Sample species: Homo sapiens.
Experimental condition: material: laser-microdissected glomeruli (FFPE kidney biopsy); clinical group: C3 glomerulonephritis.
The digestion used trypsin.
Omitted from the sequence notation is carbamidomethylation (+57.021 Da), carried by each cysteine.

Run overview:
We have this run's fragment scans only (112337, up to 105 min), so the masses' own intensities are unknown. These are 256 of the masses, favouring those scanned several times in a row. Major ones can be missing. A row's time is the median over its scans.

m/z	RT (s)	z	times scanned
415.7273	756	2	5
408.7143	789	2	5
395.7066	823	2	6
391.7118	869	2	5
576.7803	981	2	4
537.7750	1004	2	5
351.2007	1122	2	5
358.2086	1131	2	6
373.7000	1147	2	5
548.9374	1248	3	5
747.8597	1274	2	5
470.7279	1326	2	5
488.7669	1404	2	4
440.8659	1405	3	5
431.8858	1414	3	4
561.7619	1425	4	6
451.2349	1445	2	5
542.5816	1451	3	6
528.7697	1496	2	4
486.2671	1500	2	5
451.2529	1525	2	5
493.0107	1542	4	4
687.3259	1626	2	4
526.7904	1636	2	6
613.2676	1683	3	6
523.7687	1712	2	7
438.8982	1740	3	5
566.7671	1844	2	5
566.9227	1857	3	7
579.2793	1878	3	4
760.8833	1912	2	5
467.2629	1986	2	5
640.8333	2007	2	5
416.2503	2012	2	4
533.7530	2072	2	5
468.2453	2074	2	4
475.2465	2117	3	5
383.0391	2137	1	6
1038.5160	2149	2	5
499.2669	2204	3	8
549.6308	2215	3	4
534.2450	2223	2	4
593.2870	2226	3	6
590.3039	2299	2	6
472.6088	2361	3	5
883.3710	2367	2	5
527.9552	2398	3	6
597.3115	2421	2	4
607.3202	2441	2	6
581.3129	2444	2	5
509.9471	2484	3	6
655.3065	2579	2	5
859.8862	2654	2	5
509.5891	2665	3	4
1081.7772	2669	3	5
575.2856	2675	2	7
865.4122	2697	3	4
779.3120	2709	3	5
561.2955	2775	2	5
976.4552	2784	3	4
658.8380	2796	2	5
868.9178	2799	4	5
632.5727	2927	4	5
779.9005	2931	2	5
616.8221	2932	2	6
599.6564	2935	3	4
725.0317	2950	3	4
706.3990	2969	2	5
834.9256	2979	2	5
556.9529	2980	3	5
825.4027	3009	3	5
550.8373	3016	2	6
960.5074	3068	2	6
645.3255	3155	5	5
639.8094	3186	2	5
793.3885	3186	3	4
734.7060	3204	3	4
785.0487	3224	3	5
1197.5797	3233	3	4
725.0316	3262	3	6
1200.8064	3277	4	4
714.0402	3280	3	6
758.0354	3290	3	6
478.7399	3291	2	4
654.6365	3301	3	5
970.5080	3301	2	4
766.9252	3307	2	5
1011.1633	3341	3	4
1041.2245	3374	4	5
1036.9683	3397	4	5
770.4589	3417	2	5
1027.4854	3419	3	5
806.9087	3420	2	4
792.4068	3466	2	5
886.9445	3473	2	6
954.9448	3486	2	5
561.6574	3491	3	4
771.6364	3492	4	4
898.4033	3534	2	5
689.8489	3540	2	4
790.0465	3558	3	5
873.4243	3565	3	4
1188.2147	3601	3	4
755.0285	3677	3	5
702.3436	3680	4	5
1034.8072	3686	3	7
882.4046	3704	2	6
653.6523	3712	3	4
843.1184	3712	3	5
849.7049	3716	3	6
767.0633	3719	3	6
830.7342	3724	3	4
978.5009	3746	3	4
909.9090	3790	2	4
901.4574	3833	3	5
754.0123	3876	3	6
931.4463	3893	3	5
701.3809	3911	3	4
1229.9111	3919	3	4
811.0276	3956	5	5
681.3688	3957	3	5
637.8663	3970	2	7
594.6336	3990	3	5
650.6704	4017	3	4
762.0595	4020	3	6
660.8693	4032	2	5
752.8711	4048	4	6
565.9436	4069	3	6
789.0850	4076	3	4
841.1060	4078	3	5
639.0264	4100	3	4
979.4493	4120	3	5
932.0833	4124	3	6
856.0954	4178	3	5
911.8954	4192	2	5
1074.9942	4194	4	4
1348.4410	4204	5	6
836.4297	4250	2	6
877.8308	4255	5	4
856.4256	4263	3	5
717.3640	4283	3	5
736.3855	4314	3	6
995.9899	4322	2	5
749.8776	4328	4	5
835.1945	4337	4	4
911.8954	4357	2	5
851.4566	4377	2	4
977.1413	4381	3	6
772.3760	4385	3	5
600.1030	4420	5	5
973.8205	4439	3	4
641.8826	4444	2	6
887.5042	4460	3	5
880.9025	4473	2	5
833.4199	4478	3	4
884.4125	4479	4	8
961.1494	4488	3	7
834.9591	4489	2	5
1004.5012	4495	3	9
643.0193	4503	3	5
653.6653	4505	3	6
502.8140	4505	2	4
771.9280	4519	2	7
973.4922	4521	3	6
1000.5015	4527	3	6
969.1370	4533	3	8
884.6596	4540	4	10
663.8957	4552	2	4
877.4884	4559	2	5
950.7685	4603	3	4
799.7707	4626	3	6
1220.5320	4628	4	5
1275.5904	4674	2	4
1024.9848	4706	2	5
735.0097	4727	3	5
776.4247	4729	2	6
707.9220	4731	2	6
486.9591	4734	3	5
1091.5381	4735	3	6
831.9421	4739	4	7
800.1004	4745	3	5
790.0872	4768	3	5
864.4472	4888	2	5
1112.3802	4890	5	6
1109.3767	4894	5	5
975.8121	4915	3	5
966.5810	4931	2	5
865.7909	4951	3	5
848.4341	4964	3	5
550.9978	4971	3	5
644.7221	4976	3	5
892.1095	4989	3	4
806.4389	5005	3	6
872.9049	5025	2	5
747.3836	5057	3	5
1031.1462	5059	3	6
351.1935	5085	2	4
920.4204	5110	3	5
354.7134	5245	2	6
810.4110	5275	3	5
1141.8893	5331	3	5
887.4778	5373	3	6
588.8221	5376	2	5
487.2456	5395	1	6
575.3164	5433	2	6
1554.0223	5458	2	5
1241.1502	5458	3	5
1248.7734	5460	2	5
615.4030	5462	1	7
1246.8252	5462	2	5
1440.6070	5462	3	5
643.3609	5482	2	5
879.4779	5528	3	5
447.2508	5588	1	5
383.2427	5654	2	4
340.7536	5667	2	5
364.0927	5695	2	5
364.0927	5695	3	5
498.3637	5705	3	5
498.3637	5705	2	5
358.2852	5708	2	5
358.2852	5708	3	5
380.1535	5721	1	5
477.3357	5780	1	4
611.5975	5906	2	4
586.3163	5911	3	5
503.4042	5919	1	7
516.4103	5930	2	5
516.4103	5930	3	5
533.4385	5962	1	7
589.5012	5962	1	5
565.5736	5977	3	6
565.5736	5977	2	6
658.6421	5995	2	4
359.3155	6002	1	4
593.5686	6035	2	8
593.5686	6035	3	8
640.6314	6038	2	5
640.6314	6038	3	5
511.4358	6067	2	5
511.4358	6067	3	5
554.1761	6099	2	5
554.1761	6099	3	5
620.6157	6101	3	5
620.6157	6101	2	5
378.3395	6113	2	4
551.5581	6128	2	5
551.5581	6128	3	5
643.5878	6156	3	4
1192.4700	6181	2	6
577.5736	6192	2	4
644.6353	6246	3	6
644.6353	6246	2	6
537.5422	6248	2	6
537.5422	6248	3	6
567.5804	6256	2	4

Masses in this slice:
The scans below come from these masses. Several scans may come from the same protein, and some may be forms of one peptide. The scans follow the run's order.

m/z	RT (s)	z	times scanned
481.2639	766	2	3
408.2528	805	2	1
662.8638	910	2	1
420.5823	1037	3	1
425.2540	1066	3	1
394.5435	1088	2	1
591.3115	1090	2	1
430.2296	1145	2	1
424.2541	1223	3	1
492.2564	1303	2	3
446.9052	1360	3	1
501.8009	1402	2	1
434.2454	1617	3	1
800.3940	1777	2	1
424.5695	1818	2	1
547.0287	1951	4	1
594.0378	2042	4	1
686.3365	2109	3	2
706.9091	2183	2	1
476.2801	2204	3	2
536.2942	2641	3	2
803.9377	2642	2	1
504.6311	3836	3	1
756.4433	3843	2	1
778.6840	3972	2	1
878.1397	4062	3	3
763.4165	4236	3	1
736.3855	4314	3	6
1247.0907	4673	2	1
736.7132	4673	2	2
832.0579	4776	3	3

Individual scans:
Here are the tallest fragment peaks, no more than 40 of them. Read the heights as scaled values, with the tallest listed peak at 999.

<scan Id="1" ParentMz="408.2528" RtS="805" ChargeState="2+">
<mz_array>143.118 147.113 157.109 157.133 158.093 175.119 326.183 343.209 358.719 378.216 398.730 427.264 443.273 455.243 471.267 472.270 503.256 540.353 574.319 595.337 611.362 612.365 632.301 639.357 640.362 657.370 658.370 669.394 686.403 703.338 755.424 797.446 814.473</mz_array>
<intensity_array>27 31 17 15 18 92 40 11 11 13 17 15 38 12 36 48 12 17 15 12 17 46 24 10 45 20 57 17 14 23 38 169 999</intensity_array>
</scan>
Assignment: VK[Methyl]ANLEK (0.40)
Marked peaks: 147.113 (y1+), 358.719 (y6++), 427.264 (b4+), 540.353 (b5+), 574.319 (y5+), 669.394 (b6+)

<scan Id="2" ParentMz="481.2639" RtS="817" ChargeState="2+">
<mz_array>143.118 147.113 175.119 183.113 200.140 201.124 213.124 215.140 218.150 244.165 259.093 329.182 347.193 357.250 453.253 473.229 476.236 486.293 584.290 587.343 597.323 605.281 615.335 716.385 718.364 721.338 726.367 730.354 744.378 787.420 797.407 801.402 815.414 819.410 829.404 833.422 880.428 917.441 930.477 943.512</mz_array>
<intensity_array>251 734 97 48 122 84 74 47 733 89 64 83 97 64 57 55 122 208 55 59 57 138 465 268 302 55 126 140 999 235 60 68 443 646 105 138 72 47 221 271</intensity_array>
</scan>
Assignment: K[Methyl]TLEEEAK (0.90)
Marked peaks: 147.113 (y1+), 200.140 (y2-H2O+), 201.124 (y2-NH3+), 215.140 (internal TL), 218.150 (y2+), 244.165 (b2+), 259.093 (internal EE), 329.182 (y3-H2O+), 347.193 (y3+), 357.250 (b3+), 476.236 (y4+), 486.293 (b4+), 587.343 (a5+), 597.323 (b5-H2O+), 605.281 (y5+), 615.335 (b5+), 716.385 (a6+), 718.364 (y6+), 726.367 (b6-H2O+), 744.378 (b6+), 787.420 (a7+), 797.407 (b7-H2O+), 801.402 (y7-H2O+), 815.414 (b7+), 819.410 (y7+)

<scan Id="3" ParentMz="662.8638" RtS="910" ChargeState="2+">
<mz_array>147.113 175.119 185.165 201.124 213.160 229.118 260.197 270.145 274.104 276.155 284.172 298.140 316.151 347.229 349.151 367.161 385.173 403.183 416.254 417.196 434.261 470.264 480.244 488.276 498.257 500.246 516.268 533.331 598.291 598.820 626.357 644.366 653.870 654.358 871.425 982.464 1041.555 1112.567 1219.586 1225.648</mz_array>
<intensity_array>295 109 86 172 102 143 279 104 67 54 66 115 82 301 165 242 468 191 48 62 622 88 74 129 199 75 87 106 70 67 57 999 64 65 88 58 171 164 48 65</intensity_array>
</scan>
Assignment: VLLQGK[Methyl]GDSEHK (0.75); alternatively VLLQGKGD[Methyl]SEHK (0.10)
Marked peaks (best match): 147.113 (y1+), 185.165 (a2+), 213.160 (b2+), 284.172 (y2+), 500.246 (y4+), 871.425 (y8+), 982.464 (y9-NH3+), 1041.555 (b10+), 1112.567 (y10+), 1225.648 (y11+)

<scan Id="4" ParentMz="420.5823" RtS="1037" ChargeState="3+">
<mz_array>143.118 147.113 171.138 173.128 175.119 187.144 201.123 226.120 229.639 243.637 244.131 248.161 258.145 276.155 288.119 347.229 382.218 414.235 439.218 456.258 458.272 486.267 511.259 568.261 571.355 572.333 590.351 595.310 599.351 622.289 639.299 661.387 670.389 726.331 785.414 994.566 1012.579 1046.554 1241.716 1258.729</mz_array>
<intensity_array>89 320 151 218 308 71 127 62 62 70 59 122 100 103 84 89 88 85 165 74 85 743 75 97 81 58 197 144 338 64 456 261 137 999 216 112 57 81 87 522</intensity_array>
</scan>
Assignment: VRTELADKVTK (0.99)
Marked peaks: 147.113 (y1+), 243.637 (b4++), 248.161 (y2+), 347.229 (y3+), 414.235 (internal ADKV), 458.272 (a4+), 486.267 (b4+), 571.355 (a5+), 590.351 (y5+), 599.351 (b5+), 661.387 (y6+), 670.389 (b6+), 785.414 (b7+), 994.566 (b9-H2O+), 1012.579 (b9+)
Likely interfering peptide: LSAEYEK [z=2] - 201.123 (b2+), 276.155 (y2+), 439.218 (y3+), 568.261 (y4+), 639.299 (y5+), 726.331 (y6+)

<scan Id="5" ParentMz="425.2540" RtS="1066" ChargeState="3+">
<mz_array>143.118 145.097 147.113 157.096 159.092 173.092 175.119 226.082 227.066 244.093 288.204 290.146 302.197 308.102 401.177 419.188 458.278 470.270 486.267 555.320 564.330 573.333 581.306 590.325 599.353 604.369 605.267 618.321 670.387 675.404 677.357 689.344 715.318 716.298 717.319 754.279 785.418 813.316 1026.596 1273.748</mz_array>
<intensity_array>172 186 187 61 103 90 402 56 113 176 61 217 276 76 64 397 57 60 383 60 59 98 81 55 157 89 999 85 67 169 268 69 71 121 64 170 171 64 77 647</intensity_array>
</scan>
Relative to scan 4, this peptide measures about 14.02 Da heavier. Recurring here: scan 4's b4+, b5+, b6+, b7+ and y1+. Shifted by that mass: scan 4's b9+ to 1026.596, y5+ to 604.369, y6+ to 675.404.
Assignment: VRTELADK[Methyl]VTK (0.85)
Marked peaks: 147.113 (y1+), 486.267 (b4+), 555.320 (b10-H2O++), 564.330 (b10++), 599.353 (b5+), 604.369 (y5+), 670.387 (b6+), 675.404 (y6+), 785.418 (b7+), 1026.596 (b9+), 1273.748 (p+)

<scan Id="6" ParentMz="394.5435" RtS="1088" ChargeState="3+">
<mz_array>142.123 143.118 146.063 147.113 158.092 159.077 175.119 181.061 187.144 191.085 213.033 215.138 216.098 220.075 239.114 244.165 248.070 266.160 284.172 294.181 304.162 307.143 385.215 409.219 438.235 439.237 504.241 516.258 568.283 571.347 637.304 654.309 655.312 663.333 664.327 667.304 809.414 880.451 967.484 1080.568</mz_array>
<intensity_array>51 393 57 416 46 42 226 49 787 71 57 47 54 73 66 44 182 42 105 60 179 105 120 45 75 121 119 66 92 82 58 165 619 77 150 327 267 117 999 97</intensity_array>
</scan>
Assignment: TISAK[Methyl]YAEER (0.90)
Marked peaks: 158.092 (y1-NH3+), 159.077 (internal SA), 175.119 (y1+), 187.144 (a2+), 215.138 (b2+), 304.162 (y2+), 504.241 (y4+), 667.304 (y5+), 809.414 (y6+), 880.451 (y7+), 967.484 (y8+), 1080.568 (y9+)

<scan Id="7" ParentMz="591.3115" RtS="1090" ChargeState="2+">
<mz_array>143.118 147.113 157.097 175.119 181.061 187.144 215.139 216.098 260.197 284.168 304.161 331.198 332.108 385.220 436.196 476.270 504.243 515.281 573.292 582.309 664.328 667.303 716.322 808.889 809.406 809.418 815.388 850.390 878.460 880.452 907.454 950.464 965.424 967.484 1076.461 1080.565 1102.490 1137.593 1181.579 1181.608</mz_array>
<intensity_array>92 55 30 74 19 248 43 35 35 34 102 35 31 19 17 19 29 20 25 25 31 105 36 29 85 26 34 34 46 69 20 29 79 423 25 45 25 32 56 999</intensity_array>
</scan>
Same neutral mass as scan 6, at another charge and at about the same time. Shared peaks include that scan's y1+, y2+, y4+, y5+, y6+, y7+, y8+ and y9+.
Assignment: TISAK[Methyl]YAEER (0.90)
Marked peaks: 175.119 (y1+), 187.144 (a2+), 215.139 (b2+), 304.161 (y2+), 504.243 (y4+), 582.309 (p-H2O++), 667.303 (y5+), 809.418 (y6+), 878.460 (b8+), 880.452 (y7+), 950.464 (y8-NH3+), 967.484 (y8+), 1080.565 (y9+), 1181.608 (p+)

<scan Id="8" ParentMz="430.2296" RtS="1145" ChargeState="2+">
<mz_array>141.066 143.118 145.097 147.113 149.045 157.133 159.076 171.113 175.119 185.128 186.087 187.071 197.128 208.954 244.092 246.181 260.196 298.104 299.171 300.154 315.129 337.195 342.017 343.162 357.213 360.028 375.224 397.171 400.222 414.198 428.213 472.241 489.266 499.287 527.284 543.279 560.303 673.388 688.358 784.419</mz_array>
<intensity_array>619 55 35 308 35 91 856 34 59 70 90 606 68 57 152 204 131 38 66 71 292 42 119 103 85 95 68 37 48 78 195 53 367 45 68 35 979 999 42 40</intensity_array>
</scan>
Assignment: GELANEVK (0.99)
Marked peaks: 147.113 (y1+), 157.133 (internal LA-CO), 159.076 (a2+), 185.128 (internal LA), 186.087 (internal AN), 187.071 (b2+), 244.092 (internal NE), 246.181 (y2+), 299.171 (internal LAN), 300.154 (b3+), 315.129 (internal ANE), 337.195 (y6++), 343.162 (internal NEV), 357.213 (y3-H2O+), 375.224 (y3+), 414.198 (internal ANEV), 428.213 (internal ELAN), 472.241 (y4-NH3+), 489.266 (y4+), 543.279 (y5-NH3+), 560.303 (y5+), 673.388 (y6+), 784.419 (y7-H2O+)

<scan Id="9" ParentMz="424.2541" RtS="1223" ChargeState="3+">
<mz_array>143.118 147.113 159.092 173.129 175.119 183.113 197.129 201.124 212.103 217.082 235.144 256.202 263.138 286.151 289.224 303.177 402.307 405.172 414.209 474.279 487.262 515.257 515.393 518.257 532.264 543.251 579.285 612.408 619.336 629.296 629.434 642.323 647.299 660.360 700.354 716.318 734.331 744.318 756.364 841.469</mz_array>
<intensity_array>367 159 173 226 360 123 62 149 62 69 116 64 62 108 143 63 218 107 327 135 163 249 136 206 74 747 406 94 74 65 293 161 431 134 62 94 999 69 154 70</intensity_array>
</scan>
Assignment: REQEVNILK[Methyl]K (0.75); alternatively REQEVNILKK[Methyl] (0.15)
Marked peaks (best match): 147.113 (y1+), 286.151 (b2+), 289.224 (y2+), 402.307 (y3+), 414.209 (b3+), 515.257 (a4+), 515.393 (y4+), 543.251 (b4+), 612.408 (y5-NH3+), 629.434 (y5+), 642.323 (b5+), 756.364 (b6+)

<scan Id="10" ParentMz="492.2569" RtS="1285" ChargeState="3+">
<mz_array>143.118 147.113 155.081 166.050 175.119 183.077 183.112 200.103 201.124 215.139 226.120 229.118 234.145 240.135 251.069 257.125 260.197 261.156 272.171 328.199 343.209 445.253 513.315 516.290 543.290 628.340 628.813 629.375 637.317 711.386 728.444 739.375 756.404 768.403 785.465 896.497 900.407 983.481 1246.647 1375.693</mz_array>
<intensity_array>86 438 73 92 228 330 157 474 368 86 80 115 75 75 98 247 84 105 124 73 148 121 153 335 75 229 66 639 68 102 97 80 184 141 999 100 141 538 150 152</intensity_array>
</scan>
Assignment: none found

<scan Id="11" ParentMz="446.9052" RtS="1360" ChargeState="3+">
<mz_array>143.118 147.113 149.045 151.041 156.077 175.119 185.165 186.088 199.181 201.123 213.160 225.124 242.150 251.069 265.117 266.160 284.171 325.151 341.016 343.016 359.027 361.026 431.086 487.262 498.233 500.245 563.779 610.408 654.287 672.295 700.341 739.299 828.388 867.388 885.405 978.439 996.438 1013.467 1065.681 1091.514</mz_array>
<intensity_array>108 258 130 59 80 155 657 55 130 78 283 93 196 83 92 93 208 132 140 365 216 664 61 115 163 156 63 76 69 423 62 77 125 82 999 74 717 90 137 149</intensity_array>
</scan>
Assignment: VLLQGK[Formyl]GDSEHK (0.90)
Marked peaks: 147.113 (y1+), 185.165 (a2+), 186.088 (internal QG), 213.160 (b2+), 242.150 (internal LQ), 266.160 (y2-H2O+), 284.171 (y2+), 498.233 (y9-H2O++), 500.245 (y4+), 563.779 (y10++), 654.287 (y6-H2O+), 672.295 (y6+), 828.388 (y7+), 867.388 (y8-H2O+), 885.405 (y8+), 996.438 (y9-NH3+), 1013.467 (y9+)

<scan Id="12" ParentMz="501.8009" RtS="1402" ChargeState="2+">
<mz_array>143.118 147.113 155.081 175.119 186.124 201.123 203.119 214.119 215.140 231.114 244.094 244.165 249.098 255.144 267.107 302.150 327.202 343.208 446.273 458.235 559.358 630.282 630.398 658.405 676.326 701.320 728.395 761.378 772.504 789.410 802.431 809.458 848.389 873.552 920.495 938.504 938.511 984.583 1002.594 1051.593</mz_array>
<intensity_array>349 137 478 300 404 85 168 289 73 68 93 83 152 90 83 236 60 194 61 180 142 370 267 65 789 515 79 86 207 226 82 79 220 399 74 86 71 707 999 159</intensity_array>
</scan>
Assignment: ETK[Methyl]ALSLAR (0.40)
Marked peaks: 175.119 (y1+), 446.273 (y4+), 559.358 (y5+), 630.398 (y6+), 772.504 (y7+), 873.552 (y8+), 1002.594 (p+)

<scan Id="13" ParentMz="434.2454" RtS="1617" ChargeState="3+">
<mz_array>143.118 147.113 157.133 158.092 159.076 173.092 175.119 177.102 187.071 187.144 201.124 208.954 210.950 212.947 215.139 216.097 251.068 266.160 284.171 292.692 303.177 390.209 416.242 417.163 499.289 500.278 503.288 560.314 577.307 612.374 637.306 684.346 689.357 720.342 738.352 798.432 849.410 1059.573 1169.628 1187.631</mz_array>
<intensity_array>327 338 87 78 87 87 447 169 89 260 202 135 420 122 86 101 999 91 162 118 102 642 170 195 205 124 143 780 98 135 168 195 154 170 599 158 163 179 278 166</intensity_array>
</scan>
Assignment: LQK[Methyl]DLEGLSQR (0.80); alternatively LQKD[Methyl]LEGLSQR (0.10)
Marked peaks (best match): 158.092 (y1-NH3+), 175.119 (y1+), 303.177 (y2+), 390.209 (y3+), 499.289 (b4+), 503.288 (y4+), 560.314 (y5+), 612.374 (b5+), 689.357 (y6+), 798.432 (b7+), 1059.573 (y9+), 1169.628 (y10-H2O+), 1187.631 (y10+)

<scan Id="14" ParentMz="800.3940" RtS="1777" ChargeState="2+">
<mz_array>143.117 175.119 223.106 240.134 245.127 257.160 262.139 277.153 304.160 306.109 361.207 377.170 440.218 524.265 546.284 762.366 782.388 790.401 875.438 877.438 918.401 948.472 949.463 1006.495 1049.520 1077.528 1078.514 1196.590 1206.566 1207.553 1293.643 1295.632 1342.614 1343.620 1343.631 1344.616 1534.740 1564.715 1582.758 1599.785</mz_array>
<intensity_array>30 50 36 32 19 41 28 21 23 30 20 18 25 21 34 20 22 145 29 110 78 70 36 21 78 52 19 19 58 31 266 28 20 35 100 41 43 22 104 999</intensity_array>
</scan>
Assignment: NK[Methyl]HEAMITDLEER (0.90)
Marked peaks: 175.119 (y1+), 240.134 (b2-NH3+), 257.160 (b2+), 304.160 (y2+), 546.284 (y4+), 762.366 (y6+), 875.438 (y7+), 1006.495 (y8+), 1077.528 (y9+), 1206.566 (y10+), 1343.631 (y11+), 1599.785 (p+)

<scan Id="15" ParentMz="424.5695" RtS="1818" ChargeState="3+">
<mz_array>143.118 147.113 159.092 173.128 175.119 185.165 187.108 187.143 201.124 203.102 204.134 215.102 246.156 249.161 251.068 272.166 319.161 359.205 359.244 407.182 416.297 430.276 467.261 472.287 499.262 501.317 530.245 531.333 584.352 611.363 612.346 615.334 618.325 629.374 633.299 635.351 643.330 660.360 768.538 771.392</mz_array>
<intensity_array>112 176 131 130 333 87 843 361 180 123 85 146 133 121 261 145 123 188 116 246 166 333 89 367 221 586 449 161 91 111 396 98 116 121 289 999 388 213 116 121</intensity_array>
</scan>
Assignment: K[Methyl]EEELQAALAR (0.85)
Marked peaks: 175.119 (y1+), 246.156 (y2+), 359.244 (y3+), 430.276 (y4+), 501.317 (y5+), 530.245 (b4+), 612.346 (y6-NH3+), 615.334 (a5+), 629.374 (y6+), 643.330 (b5+), 771.392 (b6+)

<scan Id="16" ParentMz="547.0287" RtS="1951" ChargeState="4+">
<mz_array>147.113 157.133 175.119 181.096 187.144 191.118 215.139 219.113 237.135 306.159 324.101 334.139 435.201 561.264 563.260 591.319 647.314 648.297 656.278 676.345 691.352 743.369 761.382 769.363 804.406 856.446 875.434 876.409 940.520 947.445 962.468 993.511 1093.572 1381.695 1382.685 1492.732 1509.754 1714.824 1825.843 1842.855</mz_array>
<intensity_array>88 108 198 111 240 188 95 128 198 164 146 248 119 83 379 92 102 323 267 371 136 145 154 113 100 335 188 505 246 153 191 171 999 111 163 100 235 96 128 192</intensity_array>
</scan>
Assignment: KTLEEEAK[Methyl]THEAQIQEMR (0.35); alternatively K[Methyl]TLEEEAKTHEAQIQEMR (0.35); alternatively KTLE[Methyl]EEAKTHEAQIQEMR (0.05); alternatively KTLEE[Methyl]EAKTHEAQIQEMR (0.05)
Marked peaks (best match): 175.119 (y1+), 306.159 (y2+), 435.201 (y3+), 563.260 (y4+), 647.314 (b11-NH3++), 676.345 (y5+), 691.352 (b12++), 804.406 (y6+), 875.434 (y7+), 1381.695 (b12+), 1492.732 (b13-NH3+), 1509.754 (b13+), 1825.843 (y15-NH3+), 1842.855 (y15+)

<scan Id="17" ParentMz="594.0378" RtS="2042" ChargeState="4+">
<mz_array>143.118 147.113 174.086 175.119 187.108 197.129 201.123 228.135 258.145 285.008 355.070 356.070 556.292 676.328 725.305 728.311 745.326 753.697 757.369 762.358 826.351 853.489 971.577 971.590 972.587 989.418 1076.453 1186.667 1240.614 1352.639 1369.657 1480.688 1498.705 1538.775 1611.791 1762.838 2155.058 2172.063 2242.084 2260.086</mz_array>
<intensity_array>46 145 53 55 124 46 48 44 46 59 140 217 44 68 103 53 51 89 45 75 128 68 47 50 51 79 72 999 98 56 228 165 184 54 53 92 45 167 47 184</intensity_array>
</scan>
Assignment: NSFREQLEEEEEAK[Methyl]HNLEK (0.80)
Marked peaks: 147.113 (y1+), 174.086 (a2+), 258.145 (y2-H2O+), 556.292 (y9++), 676.328 (y11-H2O++), 745.326 (b6-NH3+), 753.697 (y18+++), 762.358 (b6+), 853.489 (y7+), 1240.614 (y10+), 1352.639 (y11-NH3+), 1369.657 (y11+), 1480.688 (y12-H2O+), 1498.705 (y12+), 1611.791 (y13+), 2155.058 (y17-NH3+), 2172.063 (y17+), 2242.084 (y18-NH3+)

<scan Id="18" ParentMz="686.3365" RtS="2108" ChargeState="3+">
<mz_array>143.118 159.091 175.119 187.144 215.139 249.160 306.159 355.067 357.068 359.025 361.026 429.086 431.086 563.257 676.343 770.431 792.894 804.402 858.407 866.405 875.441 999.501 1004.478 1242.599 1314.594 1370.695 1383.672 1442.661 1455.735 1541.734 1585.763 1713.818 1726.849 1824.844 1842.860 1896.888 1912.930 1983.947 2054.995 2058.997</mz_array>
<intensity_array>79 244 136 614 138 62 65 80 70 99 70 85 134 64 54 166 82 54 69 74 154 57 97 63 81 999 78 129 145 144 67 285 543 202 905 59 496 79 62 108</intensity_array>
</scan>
Assignment: TLEEEAK[Methyl]THEAQIQEMR (0.85)
Marked peaks: 175.119 (y1+), 187.144 (a2+), 215.139 (b2+), 306.159 (y2+), 563.257 (y4+), 676.343 (y5+), 792.894 (y13++), 804.402 (y6+), 858.407 (y7-NH3+), 875.441 (y7+), 1004.478 (y8+), 1455.735 (y12+), 1713.818 (y14+), 1824.844 (y15-H2O+), 1842.860 (y15+)

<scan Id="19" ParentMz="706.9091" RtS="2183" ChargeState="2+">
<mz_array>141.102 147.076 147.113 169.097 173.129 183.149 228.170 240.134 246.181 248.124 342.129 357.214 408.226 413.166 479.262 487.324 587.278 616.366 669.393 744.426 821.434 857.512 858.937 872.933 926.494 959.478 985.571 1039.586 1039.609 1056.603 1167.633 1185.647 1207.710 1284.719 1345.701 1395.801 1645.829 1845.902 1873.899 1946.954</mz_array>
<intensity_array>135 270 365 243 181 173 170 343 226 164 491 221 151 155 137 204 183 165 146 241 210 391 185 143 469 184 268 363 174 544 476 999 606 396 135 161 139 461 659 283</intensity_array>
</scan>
Assignment: KVEAQLQELQVK (0.99)
Marked peaks: 147.113 (y1+), 228.170 (b2+), 246.181 (y2+), 357.214 (b3+), 487.324 (y4+), 616.366 (y5+), 669.393 (b6+), 744.426 (y6+), 857.512 (y7+), 926.494 (b8+), 985.571 (y8+), 1039.586 (b9+), 1056.603 (y9+), 1167.633 (b10+), 1185.647 (y10+), 1284.719 (y11+)

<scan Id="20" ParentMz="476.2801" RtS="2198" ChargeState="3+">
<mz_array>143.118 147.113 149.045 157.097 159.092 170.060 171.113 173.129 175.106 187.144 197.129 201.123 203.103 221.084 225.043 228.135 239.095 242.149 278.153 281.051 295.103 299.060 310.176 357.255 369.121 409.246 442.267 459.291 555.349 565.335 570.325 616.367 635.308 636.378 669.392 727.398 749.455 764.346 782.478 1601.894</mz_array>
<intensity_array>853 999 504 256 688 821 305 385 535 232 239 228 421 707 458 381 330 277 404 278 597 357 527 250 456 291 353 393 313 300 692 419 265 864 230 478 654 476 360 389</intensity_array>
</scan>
Assignment: K[Methyl]VEAQLQELQVK (0.40)
Marked peaks: 147.113 (y1+), 442.267 (b4+), 570.325 (b5+), 616.367 (y5+), 727.398 (y6-NH3+)

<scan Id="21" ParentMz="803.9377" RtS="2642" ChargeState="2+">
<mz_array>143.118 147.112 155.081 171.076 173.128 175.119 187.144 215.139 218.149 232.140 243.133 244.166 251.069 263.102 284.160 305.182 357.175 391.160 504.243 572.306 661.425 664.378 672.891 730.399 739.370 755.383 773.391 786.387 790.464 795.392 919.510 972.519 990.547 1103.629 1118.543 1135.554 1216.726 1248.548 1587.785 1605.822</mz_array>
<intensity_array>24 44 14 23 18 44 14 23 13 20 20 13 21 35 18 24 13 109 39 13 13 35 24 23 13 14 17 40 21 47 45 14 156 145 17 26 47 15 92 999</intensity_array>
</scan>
Assignment: FDQLLAEEK[Methyl]TISAK (0.85)
Marked peaks: 147.112 (y1+), 218.149 (y2+), 263.102 (b2+), 305.182 (y3+), 357.175 (internal DQL), 391.160 (b3+), 504.243 (b4+), 661.425 (y6+), 664.378 (y12-NH3++), 672.891 (y12++), 730.399 (y13++), 790.464 (y7+), 919.510 (y8+), 972.519 (y9-H2O+), 990.547 (y9+), 1103.629 (y10+), 1216.726 (y11+)

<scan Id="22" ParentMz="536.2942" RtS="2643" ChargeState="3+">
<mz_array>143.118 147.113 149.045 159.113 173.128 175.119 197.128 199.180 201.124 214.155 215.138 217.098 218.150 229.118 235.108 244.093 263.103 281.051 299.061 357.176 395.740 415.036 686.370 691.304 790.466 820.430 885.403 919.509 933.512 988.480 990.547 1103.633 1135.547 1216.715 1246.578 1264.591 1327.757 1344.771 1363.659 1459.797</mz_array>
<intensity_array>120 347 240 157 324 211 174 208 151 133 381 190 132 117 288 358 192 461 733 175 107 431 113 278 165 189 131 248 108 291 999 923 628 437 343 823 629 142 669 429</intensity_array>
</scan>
The same neutral mass as scan 21, at another charge and at about the same time. The peaks in common include scan 21's b2+, y1+, y2+, y7+, y8+, y9+, y10+ and y11+.
Assignment: FDQLLAEEK[Methyl]TISAK (0.75); alternatively FDQLLAEE[Methyl]KTISAK (0.10)
Marked peaks (best match): 147.113 (y1+), 197.128 (internal TI-H2O), 201.124 (y2-NH3+), 215.138 (internal TI), 218.150 (y2+), 235.108 (a2+), 244.093 (internal DQ), 263.103 (b2+), 357.176 (internal DQL), 395.740 (y7++), 790.466 (y7+), 919.509 (y8+), 990.547 (y9+), 1103.633 (y10+), 1216.715 (y11+), 1327.757 (y12-NH3+), 1344.771 (y12+), 1459.797 (y13+)

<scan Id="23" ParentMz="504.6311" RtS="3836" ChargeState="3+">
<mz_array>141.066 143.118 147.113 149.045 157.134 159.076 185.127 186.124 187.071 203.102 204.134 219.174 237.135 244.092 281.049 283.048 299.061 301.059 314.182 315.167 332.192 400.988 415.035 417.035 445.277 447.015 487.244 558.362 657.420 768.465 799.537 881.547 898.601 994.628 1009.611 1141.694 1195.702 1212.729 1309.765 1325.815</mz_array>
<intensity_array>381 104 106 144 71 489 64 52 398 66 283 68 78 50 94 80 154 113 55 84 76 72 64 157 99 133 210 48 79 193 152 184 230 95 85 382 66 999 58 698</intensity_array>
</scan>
Against scan 8, this peptide measures about 652.43 Da heavier. Recurring here: that scan's b2+ and y1+. Shifted by that mass: scan 8's y2+ to 898.601 (y8+ here), y4+ to 1141.694 (y10+ here), y5+ to 1212.729 (y11+ here), y6+ to 1325.815 (y12+ here).
Assignment: GELANEVK[Methyl]VLLQGK (0.90)
Marked peaks: 147.113 (y1+), 157.134 (internal LA-CO), 159.076 (a2+), 185.127 (internal LA), 186.124 (y2-H2O+), 187.071 (b2+), 204.134 (y2+), 244.092 (internal NE), 314.182 (y3-H2O+), 315.167 (y3-NH3+), 332.192 (y3+), 445.277 (y4+), 558.362 (y5+), 657.420 (y6+), 799.537 (y7+), 898.601 (y8+), 1141.694 (y10+), 1195.702 (y11-NH3+), 1212.729 (y11+), 1325.815 (y12+)

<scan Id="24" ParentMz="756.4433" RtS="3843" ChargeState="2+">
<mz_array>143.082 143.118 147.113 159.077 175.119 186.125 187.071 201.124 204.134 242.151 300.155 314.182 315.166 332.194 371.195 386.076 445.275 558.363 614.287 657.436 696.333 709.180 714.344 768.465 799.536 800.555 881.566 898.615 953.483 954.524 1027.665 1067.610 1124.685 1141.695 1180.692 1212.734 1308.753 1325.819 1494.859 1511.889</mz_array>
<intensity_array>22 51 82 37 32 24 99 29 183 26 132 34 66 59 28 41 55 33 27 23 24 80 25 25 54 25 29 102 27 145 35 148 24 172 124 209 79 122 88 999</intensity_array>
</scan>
Same neutral mass as scan 23, in a different charge state and at about the same time. Recurring here: scan 23's y4+, y5+, y6+, y7+, y8+, y10+, y11+ and y12+.
Assignment: GELANEVK[Methyl]VLLQGK (0.90)
Marked peaks: 147.113 (y1+), 159.077 (a2+), 186.125 (y2-H2O+), 187.071 (b2+), 204.134 (y2+), 242.151 (internal LQ), 300.155 (b3+), 314.182 (y3-H2O+), 315.166 (y3-NH3+), 332.194 (y3+), 371.195 (b4+), 445.275 (y4+), 558.363 (y5+), 614.287 (b6+), 657.436 (y6+), 799.536 (y7+), 898.615 (y8+), 954.524 (b9+), 1027.665 (y9+), 1067.610 (b10+), 1124.685 (y10-NH3+), 1141.695 (y10+), 1180.692 (b11+), 1212.734 (y11+), 1308.753 (b12+), 1325.819 (y12+), 1511.889 (p+)

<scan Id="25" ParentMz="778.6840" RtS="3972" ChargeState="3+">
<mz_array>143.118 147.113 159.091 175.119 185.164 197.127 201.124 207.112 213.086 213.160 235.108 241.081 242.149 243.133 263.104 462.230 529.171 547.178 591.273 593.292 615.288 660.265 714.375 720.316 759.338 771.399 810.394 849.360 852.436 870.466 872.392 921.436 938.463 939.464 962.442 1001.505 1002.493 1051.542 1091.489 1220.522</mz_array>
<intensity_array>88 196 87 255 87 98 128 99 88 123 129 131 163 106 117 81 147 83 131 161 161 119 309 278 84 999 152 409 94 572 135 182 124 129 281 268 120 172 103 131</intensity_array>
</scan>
Assignment: MQQNIQELEEQ[Deamidated]LEEEESAR (0.99)
Marked peaks: 175.119 (y1+), 462.230 (y4+), 591.273 (y5+), 615.288 (b5+), 720.316 (y6+), 849.360 (y7+), 872.392 (b7+), 962.442 (y8+), 1091.489 (y9+), 1220.522 (y10+)

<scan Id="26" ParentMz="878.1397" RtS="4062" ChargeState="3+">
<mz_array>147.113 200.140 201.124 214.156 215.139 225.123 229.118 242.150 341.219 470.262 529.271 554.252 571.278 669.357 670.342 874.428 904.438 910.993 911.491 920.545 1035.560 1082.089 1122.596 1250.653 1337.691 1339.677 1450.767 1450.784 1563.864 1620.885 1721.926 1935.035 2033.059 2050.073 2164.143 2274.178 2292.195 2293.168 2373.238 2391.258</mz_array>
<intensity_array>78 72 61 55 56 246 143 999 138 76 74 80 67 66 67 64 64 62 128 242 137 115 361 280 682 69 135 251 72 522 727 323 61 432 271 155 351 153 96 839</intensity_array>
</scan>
Assignment: LQVELDNVTGLLSQSDSKSSK[Acetyl]LTK (0.50); alternatively LQVELDNVTGLLSQSDSK[Acetyl]SSKLTK (0.40)
Marked peaks (best match): 147.113 (y1+), 201.124 (internal VT), 214.156 (a2+), 215.139 (internal LT), 225.123 (b2-NH3+), 229.118 (internal VE), 242.150 (b2+), 341.219 (b3+), 470.262 (b4+), 669.357 (y12++), 910.993 (y17++), 911.491 (b8+), 920.545 (y8+), 1035.560 (y9+), 1082.089 (y20++), 1122.596 (y10+), 1250.653 (y11+), 1337.691 (y12+), 1450.767 (y13+), 1563.864 (y14+), 1620.885 (y15+), 1721.926 (y16+), 1935.035 (y18+), 2033.059 (y19-NH3+), 2050.073 (y19+), 2274.178 (y21-H2O+), 2292.195 (y21+), 2373.238 (y22-H2O+), 2391.258 (y22+)

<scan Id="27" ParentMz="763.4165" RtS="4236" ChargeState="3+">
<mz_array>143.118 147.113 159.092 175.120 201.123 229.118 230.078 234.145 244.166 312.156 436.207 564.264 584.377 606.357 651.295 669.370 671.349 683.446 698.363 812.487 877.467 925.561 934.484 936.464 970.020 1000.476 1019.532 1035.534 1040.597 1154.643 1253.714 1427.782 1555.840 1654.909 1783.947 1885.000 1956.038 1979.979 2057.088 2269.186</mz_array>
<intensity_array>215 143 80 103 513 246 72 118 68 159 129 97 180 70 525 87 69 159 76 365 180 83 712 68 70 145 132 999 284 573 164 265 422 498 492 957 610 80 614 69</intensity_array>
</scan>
Assignment: VTK[Methyl]LQVELDNVTGLLSQSDSK (0.85)
Marked peaks: 147.113 (y1+), 201.123 (b2+), 229.118 (internal VE), 230.078 (internal DN), 234.145 (y2+), 244.166 (internal TK[Methyl]), 436.207 (y4+), 564.264 (y5+), 584.377 (b5+), 651.295 (y6+), 669.370 (b12-NH3++), 683.446 (b6+), 812.487 (b7+), 877.467 (y8+), 934.484 (y9+), 1019.532 (b19-NH3++), 1035.534 (y10+), 1040.597 (b9+), 1154.643 (b10+), 1253.714 (b11+)

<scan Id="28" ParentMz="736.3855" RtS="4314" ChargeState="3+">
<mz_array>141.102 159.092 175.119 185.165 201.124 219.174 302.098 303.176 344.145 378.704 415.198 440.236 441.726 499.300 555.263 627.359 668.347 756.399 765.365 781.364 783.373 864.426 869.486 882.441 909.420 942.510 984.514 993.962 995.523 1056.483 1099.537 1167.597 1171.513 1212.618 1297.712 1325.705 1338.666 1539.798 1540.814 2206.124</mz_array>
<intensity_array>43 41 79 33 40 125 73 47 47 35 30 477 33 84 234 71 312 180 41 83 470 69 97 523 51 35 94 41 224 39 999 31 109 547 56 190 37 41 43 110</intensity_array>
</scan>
Assignment: TRLQQELDDLLVDLDHQR (0.99)
Marked peaks: 175.119 (y1+), 303.176 (y2+), 344.145 (internal LDD), 378.704 (b6++), 440.236 (y3+), 441.726 (y7++), 499.300 (b4+), 555.263 (y4+), 627.359 (b5+), 668.347 (y5+), 756.399 (b6+), 765.365 (y6-H2O+), 783.373 (y6+), 864.426 (y7-H2O+), 869.486 (b7+), 882.441 (y7+), 984.514 (b8+), 995.523 (y8+), 1099.537 (b9+), 1212.618 (b10+), 1297.712 (a11+), 1325.705 (b11+), 1338.666 (y11+), 1539.798 (b13+)

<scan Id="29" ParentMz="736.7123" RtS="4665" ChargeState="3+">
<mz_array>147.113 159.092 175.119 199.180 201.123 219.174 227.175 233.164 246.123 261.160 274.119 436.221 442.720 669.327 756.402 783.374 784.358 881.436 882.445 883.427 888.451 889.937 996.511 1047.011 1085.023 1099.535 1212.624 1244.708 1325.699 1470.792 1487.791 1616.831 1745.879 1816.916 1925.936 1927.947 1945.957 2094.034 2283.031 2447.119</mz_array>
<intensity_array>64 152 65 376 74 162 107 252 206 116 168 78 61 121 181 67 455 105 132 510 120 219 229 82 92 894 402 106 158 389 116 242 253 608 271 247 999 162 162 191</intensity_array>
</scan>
Against scan 28, this peptide measures about 0.98 Da heavier. The peaks in common include that scan's b6+, b9+, b10+, b11+ and y1+. Shifted by that mass: that scan's y5+ to 669.327, y6+ to 784.358, y7+ to 883.427, y8+ to 996.511.
Assignment: TRLQQELDDLLVDLDHQ[Deamidated]R (0.85)
Marked peaks: 175.119 (y1+), 669.327 (y5+), 756.402 (b6+), 784.358 (y6+), 883.427 (y7+), 996.511 (y8+), 1099.535 (b9+), 1212.624 (b10+), 1325.699 (b11+)

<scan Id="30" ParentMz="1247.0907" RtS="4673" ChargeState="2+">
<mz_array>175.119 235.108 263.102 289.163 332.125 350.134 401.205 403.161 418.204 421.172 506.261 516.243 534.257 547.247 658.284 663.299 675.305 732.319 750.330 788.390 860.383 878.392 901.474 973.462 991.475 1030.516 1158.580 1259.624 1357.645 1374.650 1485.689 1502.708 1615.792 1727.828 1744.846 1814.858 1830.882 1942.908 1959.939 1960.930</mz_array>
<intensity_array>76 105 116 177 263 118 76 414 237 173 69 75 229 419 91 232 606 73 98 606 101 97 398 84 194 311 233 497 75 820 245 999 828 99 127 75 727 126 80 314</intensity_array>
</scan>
Assignment: DFSALESQLQDTQELLQEENR (0.99)
Marked peaks: 175.119 (y1+), 235.108 (a2+), 263.102 (b2+), 289.163 (y2+), 332.125 (b3-H2O+), 350.134 (b3+), 401.205 (internal SALE), 403.161 (b4-H2O+), 418.204 (y3+), 421.172 (b4+), 506.261 (a5+), 516.243 (b5-H2O+), 534.257 (b5+), 547.247 (y4+), 658.284 (y5-NH3+), 663.299 (b6+), 675.305 (y5+), 732.319 (b7-H2O+), 750.330 (b7+), 788.390 (y6+), 860.383 (b8-H2O+), 878.392 (b8+), 901.474 (y7+), 973.462 (b9-H2O+), 991.475 (b9+), 1030.516 (y8+), 1158.580 (y9+), 1259.624 (y10+), 1374.650 (y11+), 1485.689 (y12-NH3+), 1502.708 (y12+), 1615.792 (y13+), 1830.882 (y15+), 1942.908 (y16-NH3+), 1959.939 (y16+)

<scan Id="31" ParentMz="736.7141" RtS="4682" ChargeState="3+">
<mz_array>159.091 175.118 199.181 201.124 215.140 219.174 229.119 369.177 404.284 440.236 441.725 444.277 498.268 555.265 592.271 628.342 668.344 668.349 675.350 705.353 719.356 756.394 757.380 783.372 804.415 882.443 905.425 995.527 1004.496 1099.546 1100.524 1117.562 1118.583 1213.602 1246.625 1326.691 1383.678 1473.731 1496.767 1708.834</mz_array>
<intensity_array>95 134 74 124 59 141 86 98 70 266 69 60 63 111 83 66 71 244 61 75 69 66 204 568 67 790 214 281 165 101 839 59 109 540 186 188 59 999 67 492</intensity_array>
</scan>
Against scan 28, the neutral mass is about 0.99 Da heavier. Shared peaks include that scan's y1+, y3+, y4+, y5+, y6+, y7+, y7++ and y8+. Moved by the same mass: scan 28's b5+ to 628.342, b6+ to 757.380, b9+ to 1100.524, b10+ to 1213.602, b11+ to 1326.691.
Assignment: TRLQQ[Deamidated]ELDDLLVDLDHQR (0.55); alternatively TRLQ[Deamidated]QELDDLLVDLDHQR (0.40)
Marked peaks (best match): 175.118 (y1+), 201.124 (internal LD-CO), 229.119 (internal LD), 440.236 (y3+), 441.725 (y7++), 498.268 (y8++), 555.265 (y4+), 628.342 (b5+), 668.349 (y5+), 757.380 (b6+), 783.372 (y6+), 882.443 (y7+), 995.527 (y8+), 1100.524 (b9+), 1213.602 (b10+), 1326.691 (b11+)

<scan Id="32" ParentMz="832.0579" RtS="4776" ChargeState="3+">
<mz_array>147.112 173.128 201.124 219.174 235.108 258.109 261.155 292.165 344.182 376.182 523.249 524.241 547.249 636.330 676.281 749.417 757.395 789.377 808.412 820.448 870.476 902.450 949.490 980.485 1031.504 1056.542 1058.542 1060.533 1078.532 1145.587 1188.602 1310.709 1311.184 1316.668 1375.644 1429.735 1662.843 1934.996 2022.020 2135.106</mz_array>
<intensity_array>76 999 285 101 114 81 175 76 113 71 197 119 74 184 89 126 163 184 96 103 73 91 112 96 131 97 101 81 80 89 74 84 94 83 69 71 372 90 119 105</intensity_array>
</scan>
Relative to scan 30, the neutral mass is about 0.99 Da heavier. Shared peaks include scan 30's y4+. Moved by the same mass: that scan's y5+ to 676.281, y6+ to 789.377, y7+ to 902.450, y8+ to 1031.504, y11+ to 1375.644.
Assignment: DFSALESQLQDTQELLQ[Deamidated]EENR (0.85)
Marked peaks: 235.108 (a2+), 547.249 (y4+), 676.281 (y5+), 789.377 (y6+), 902.450 (y7+), 1031.504 (y8+), 1375.644 (y11+)

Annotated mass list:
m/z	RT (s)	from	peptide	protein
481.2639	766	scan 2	K[Methyl]TLEEEAK	MYH9
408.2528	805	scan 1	VK[Methyl]ANLEK (only a guess)	MYH9, if the peptide is right
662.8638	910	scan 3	VLLQGK[Methyl]GDSEHK (uncertain)	MYH9, if the peptide is right
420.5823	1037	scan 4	VRTELADKVTK	MYH9
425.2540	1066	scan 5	VRTELADK[Methyl]VTK	MYH9
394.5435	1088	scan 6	TISAK[Methyl]YAEER	MYH9
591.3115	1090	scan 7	TISAK[Methyl]YAEER	MYH9
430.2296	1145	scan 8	GELANEVK	MYH9
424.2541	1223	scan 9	REQEVNILK[Methyl]K (site uncertain)	MYH9
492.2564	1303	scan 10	unknown	-
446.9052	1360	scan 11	VLLQGK[Formyl]GDSEHK	MYH9
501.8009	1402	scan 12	ETK[Methyl]ALSLAR (only a guess)	MYH9 (or a close relative), if the peptide is right
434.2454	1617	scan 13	LQK[Methyl]DLEGLSQR (site uncertain)	MYH9
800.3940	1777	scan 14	NK[Methyl]HEAMITDLEER	MYH9
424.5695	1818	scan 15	K[Methyl]EEELQAALAR	MYH9 (or a close relative)
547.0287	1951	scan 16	KTLEEEAK[Methyl]THEAQIQEMR (only a guess)	MYH9, if the peptide is right
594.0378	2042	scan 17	NSFREQLEEEEEAK[Methyl]HNLEK (uncertain)	MYH9, if the peptide is right
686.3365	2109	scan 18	TLEEEAK[Methyl]THEAQIQEMR	MYH9
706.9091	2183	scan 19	KVEAQLQELQVK	MYH9
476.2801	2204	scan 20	K[Methyl]VEAQLQELQVK (only a guess)	MYH9, if the peptide is right
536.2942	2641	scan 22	FDQLLAEEK[Methyl]TISAK (site uncertain)	MYH9
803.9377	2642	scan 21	FDQLLAEEK[Methyl]TISAK	MYH9
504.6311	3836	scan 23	GELANEVK[Methyl]VLLQGK	MYH9
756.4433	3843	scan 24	GELANEVK[Methyl]VLLQGK	MYH9
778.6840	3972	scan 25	MQQNIQELEEQ[Deamidated]LEEEESAR	MYH9
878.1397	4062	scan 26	LQVELDNVTGLLSQSDSKSSK[Acetyl]LTK (site uncertain)	MYH9
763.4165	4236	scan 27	VTK[Methyl]LQVELDNVTGLLSQSDSK	MYH9
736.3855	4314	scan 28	TRLQQELDDLLVDLDHQR	MYH9
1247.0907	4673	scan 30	DFSALESQLQDTQELLQEENR	MYH9
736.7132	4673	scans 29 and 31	TRLQQELDDLLVDLDHQ[Deamidated]R	MYH9
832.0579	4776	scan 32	DFSALESQLQDTQELLQ[Deamidated]EENR	MYH9

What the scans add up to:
- Scans 2, 4, 5, 6, 7, 8, 9, 11, 13, 14, 15, 18, 19, 21, 22, 23, 24, 25, 26, 27, 28, 29, 30, 31 and 32: 18 peptides of Myosin-9 (MYH9, P35579). These scans cover residues 941-959, 1023-1035, 1081-1091, 1165-1191, 1227-1246, 1249-1260, 1267-1322, 1390-1400, 1416-1433 and 1446-1464 of its 1960 residues. 1 of the peptides could also come from a close relative. Scans 1, 3, 12, 16, 17 and 20 may belong here too.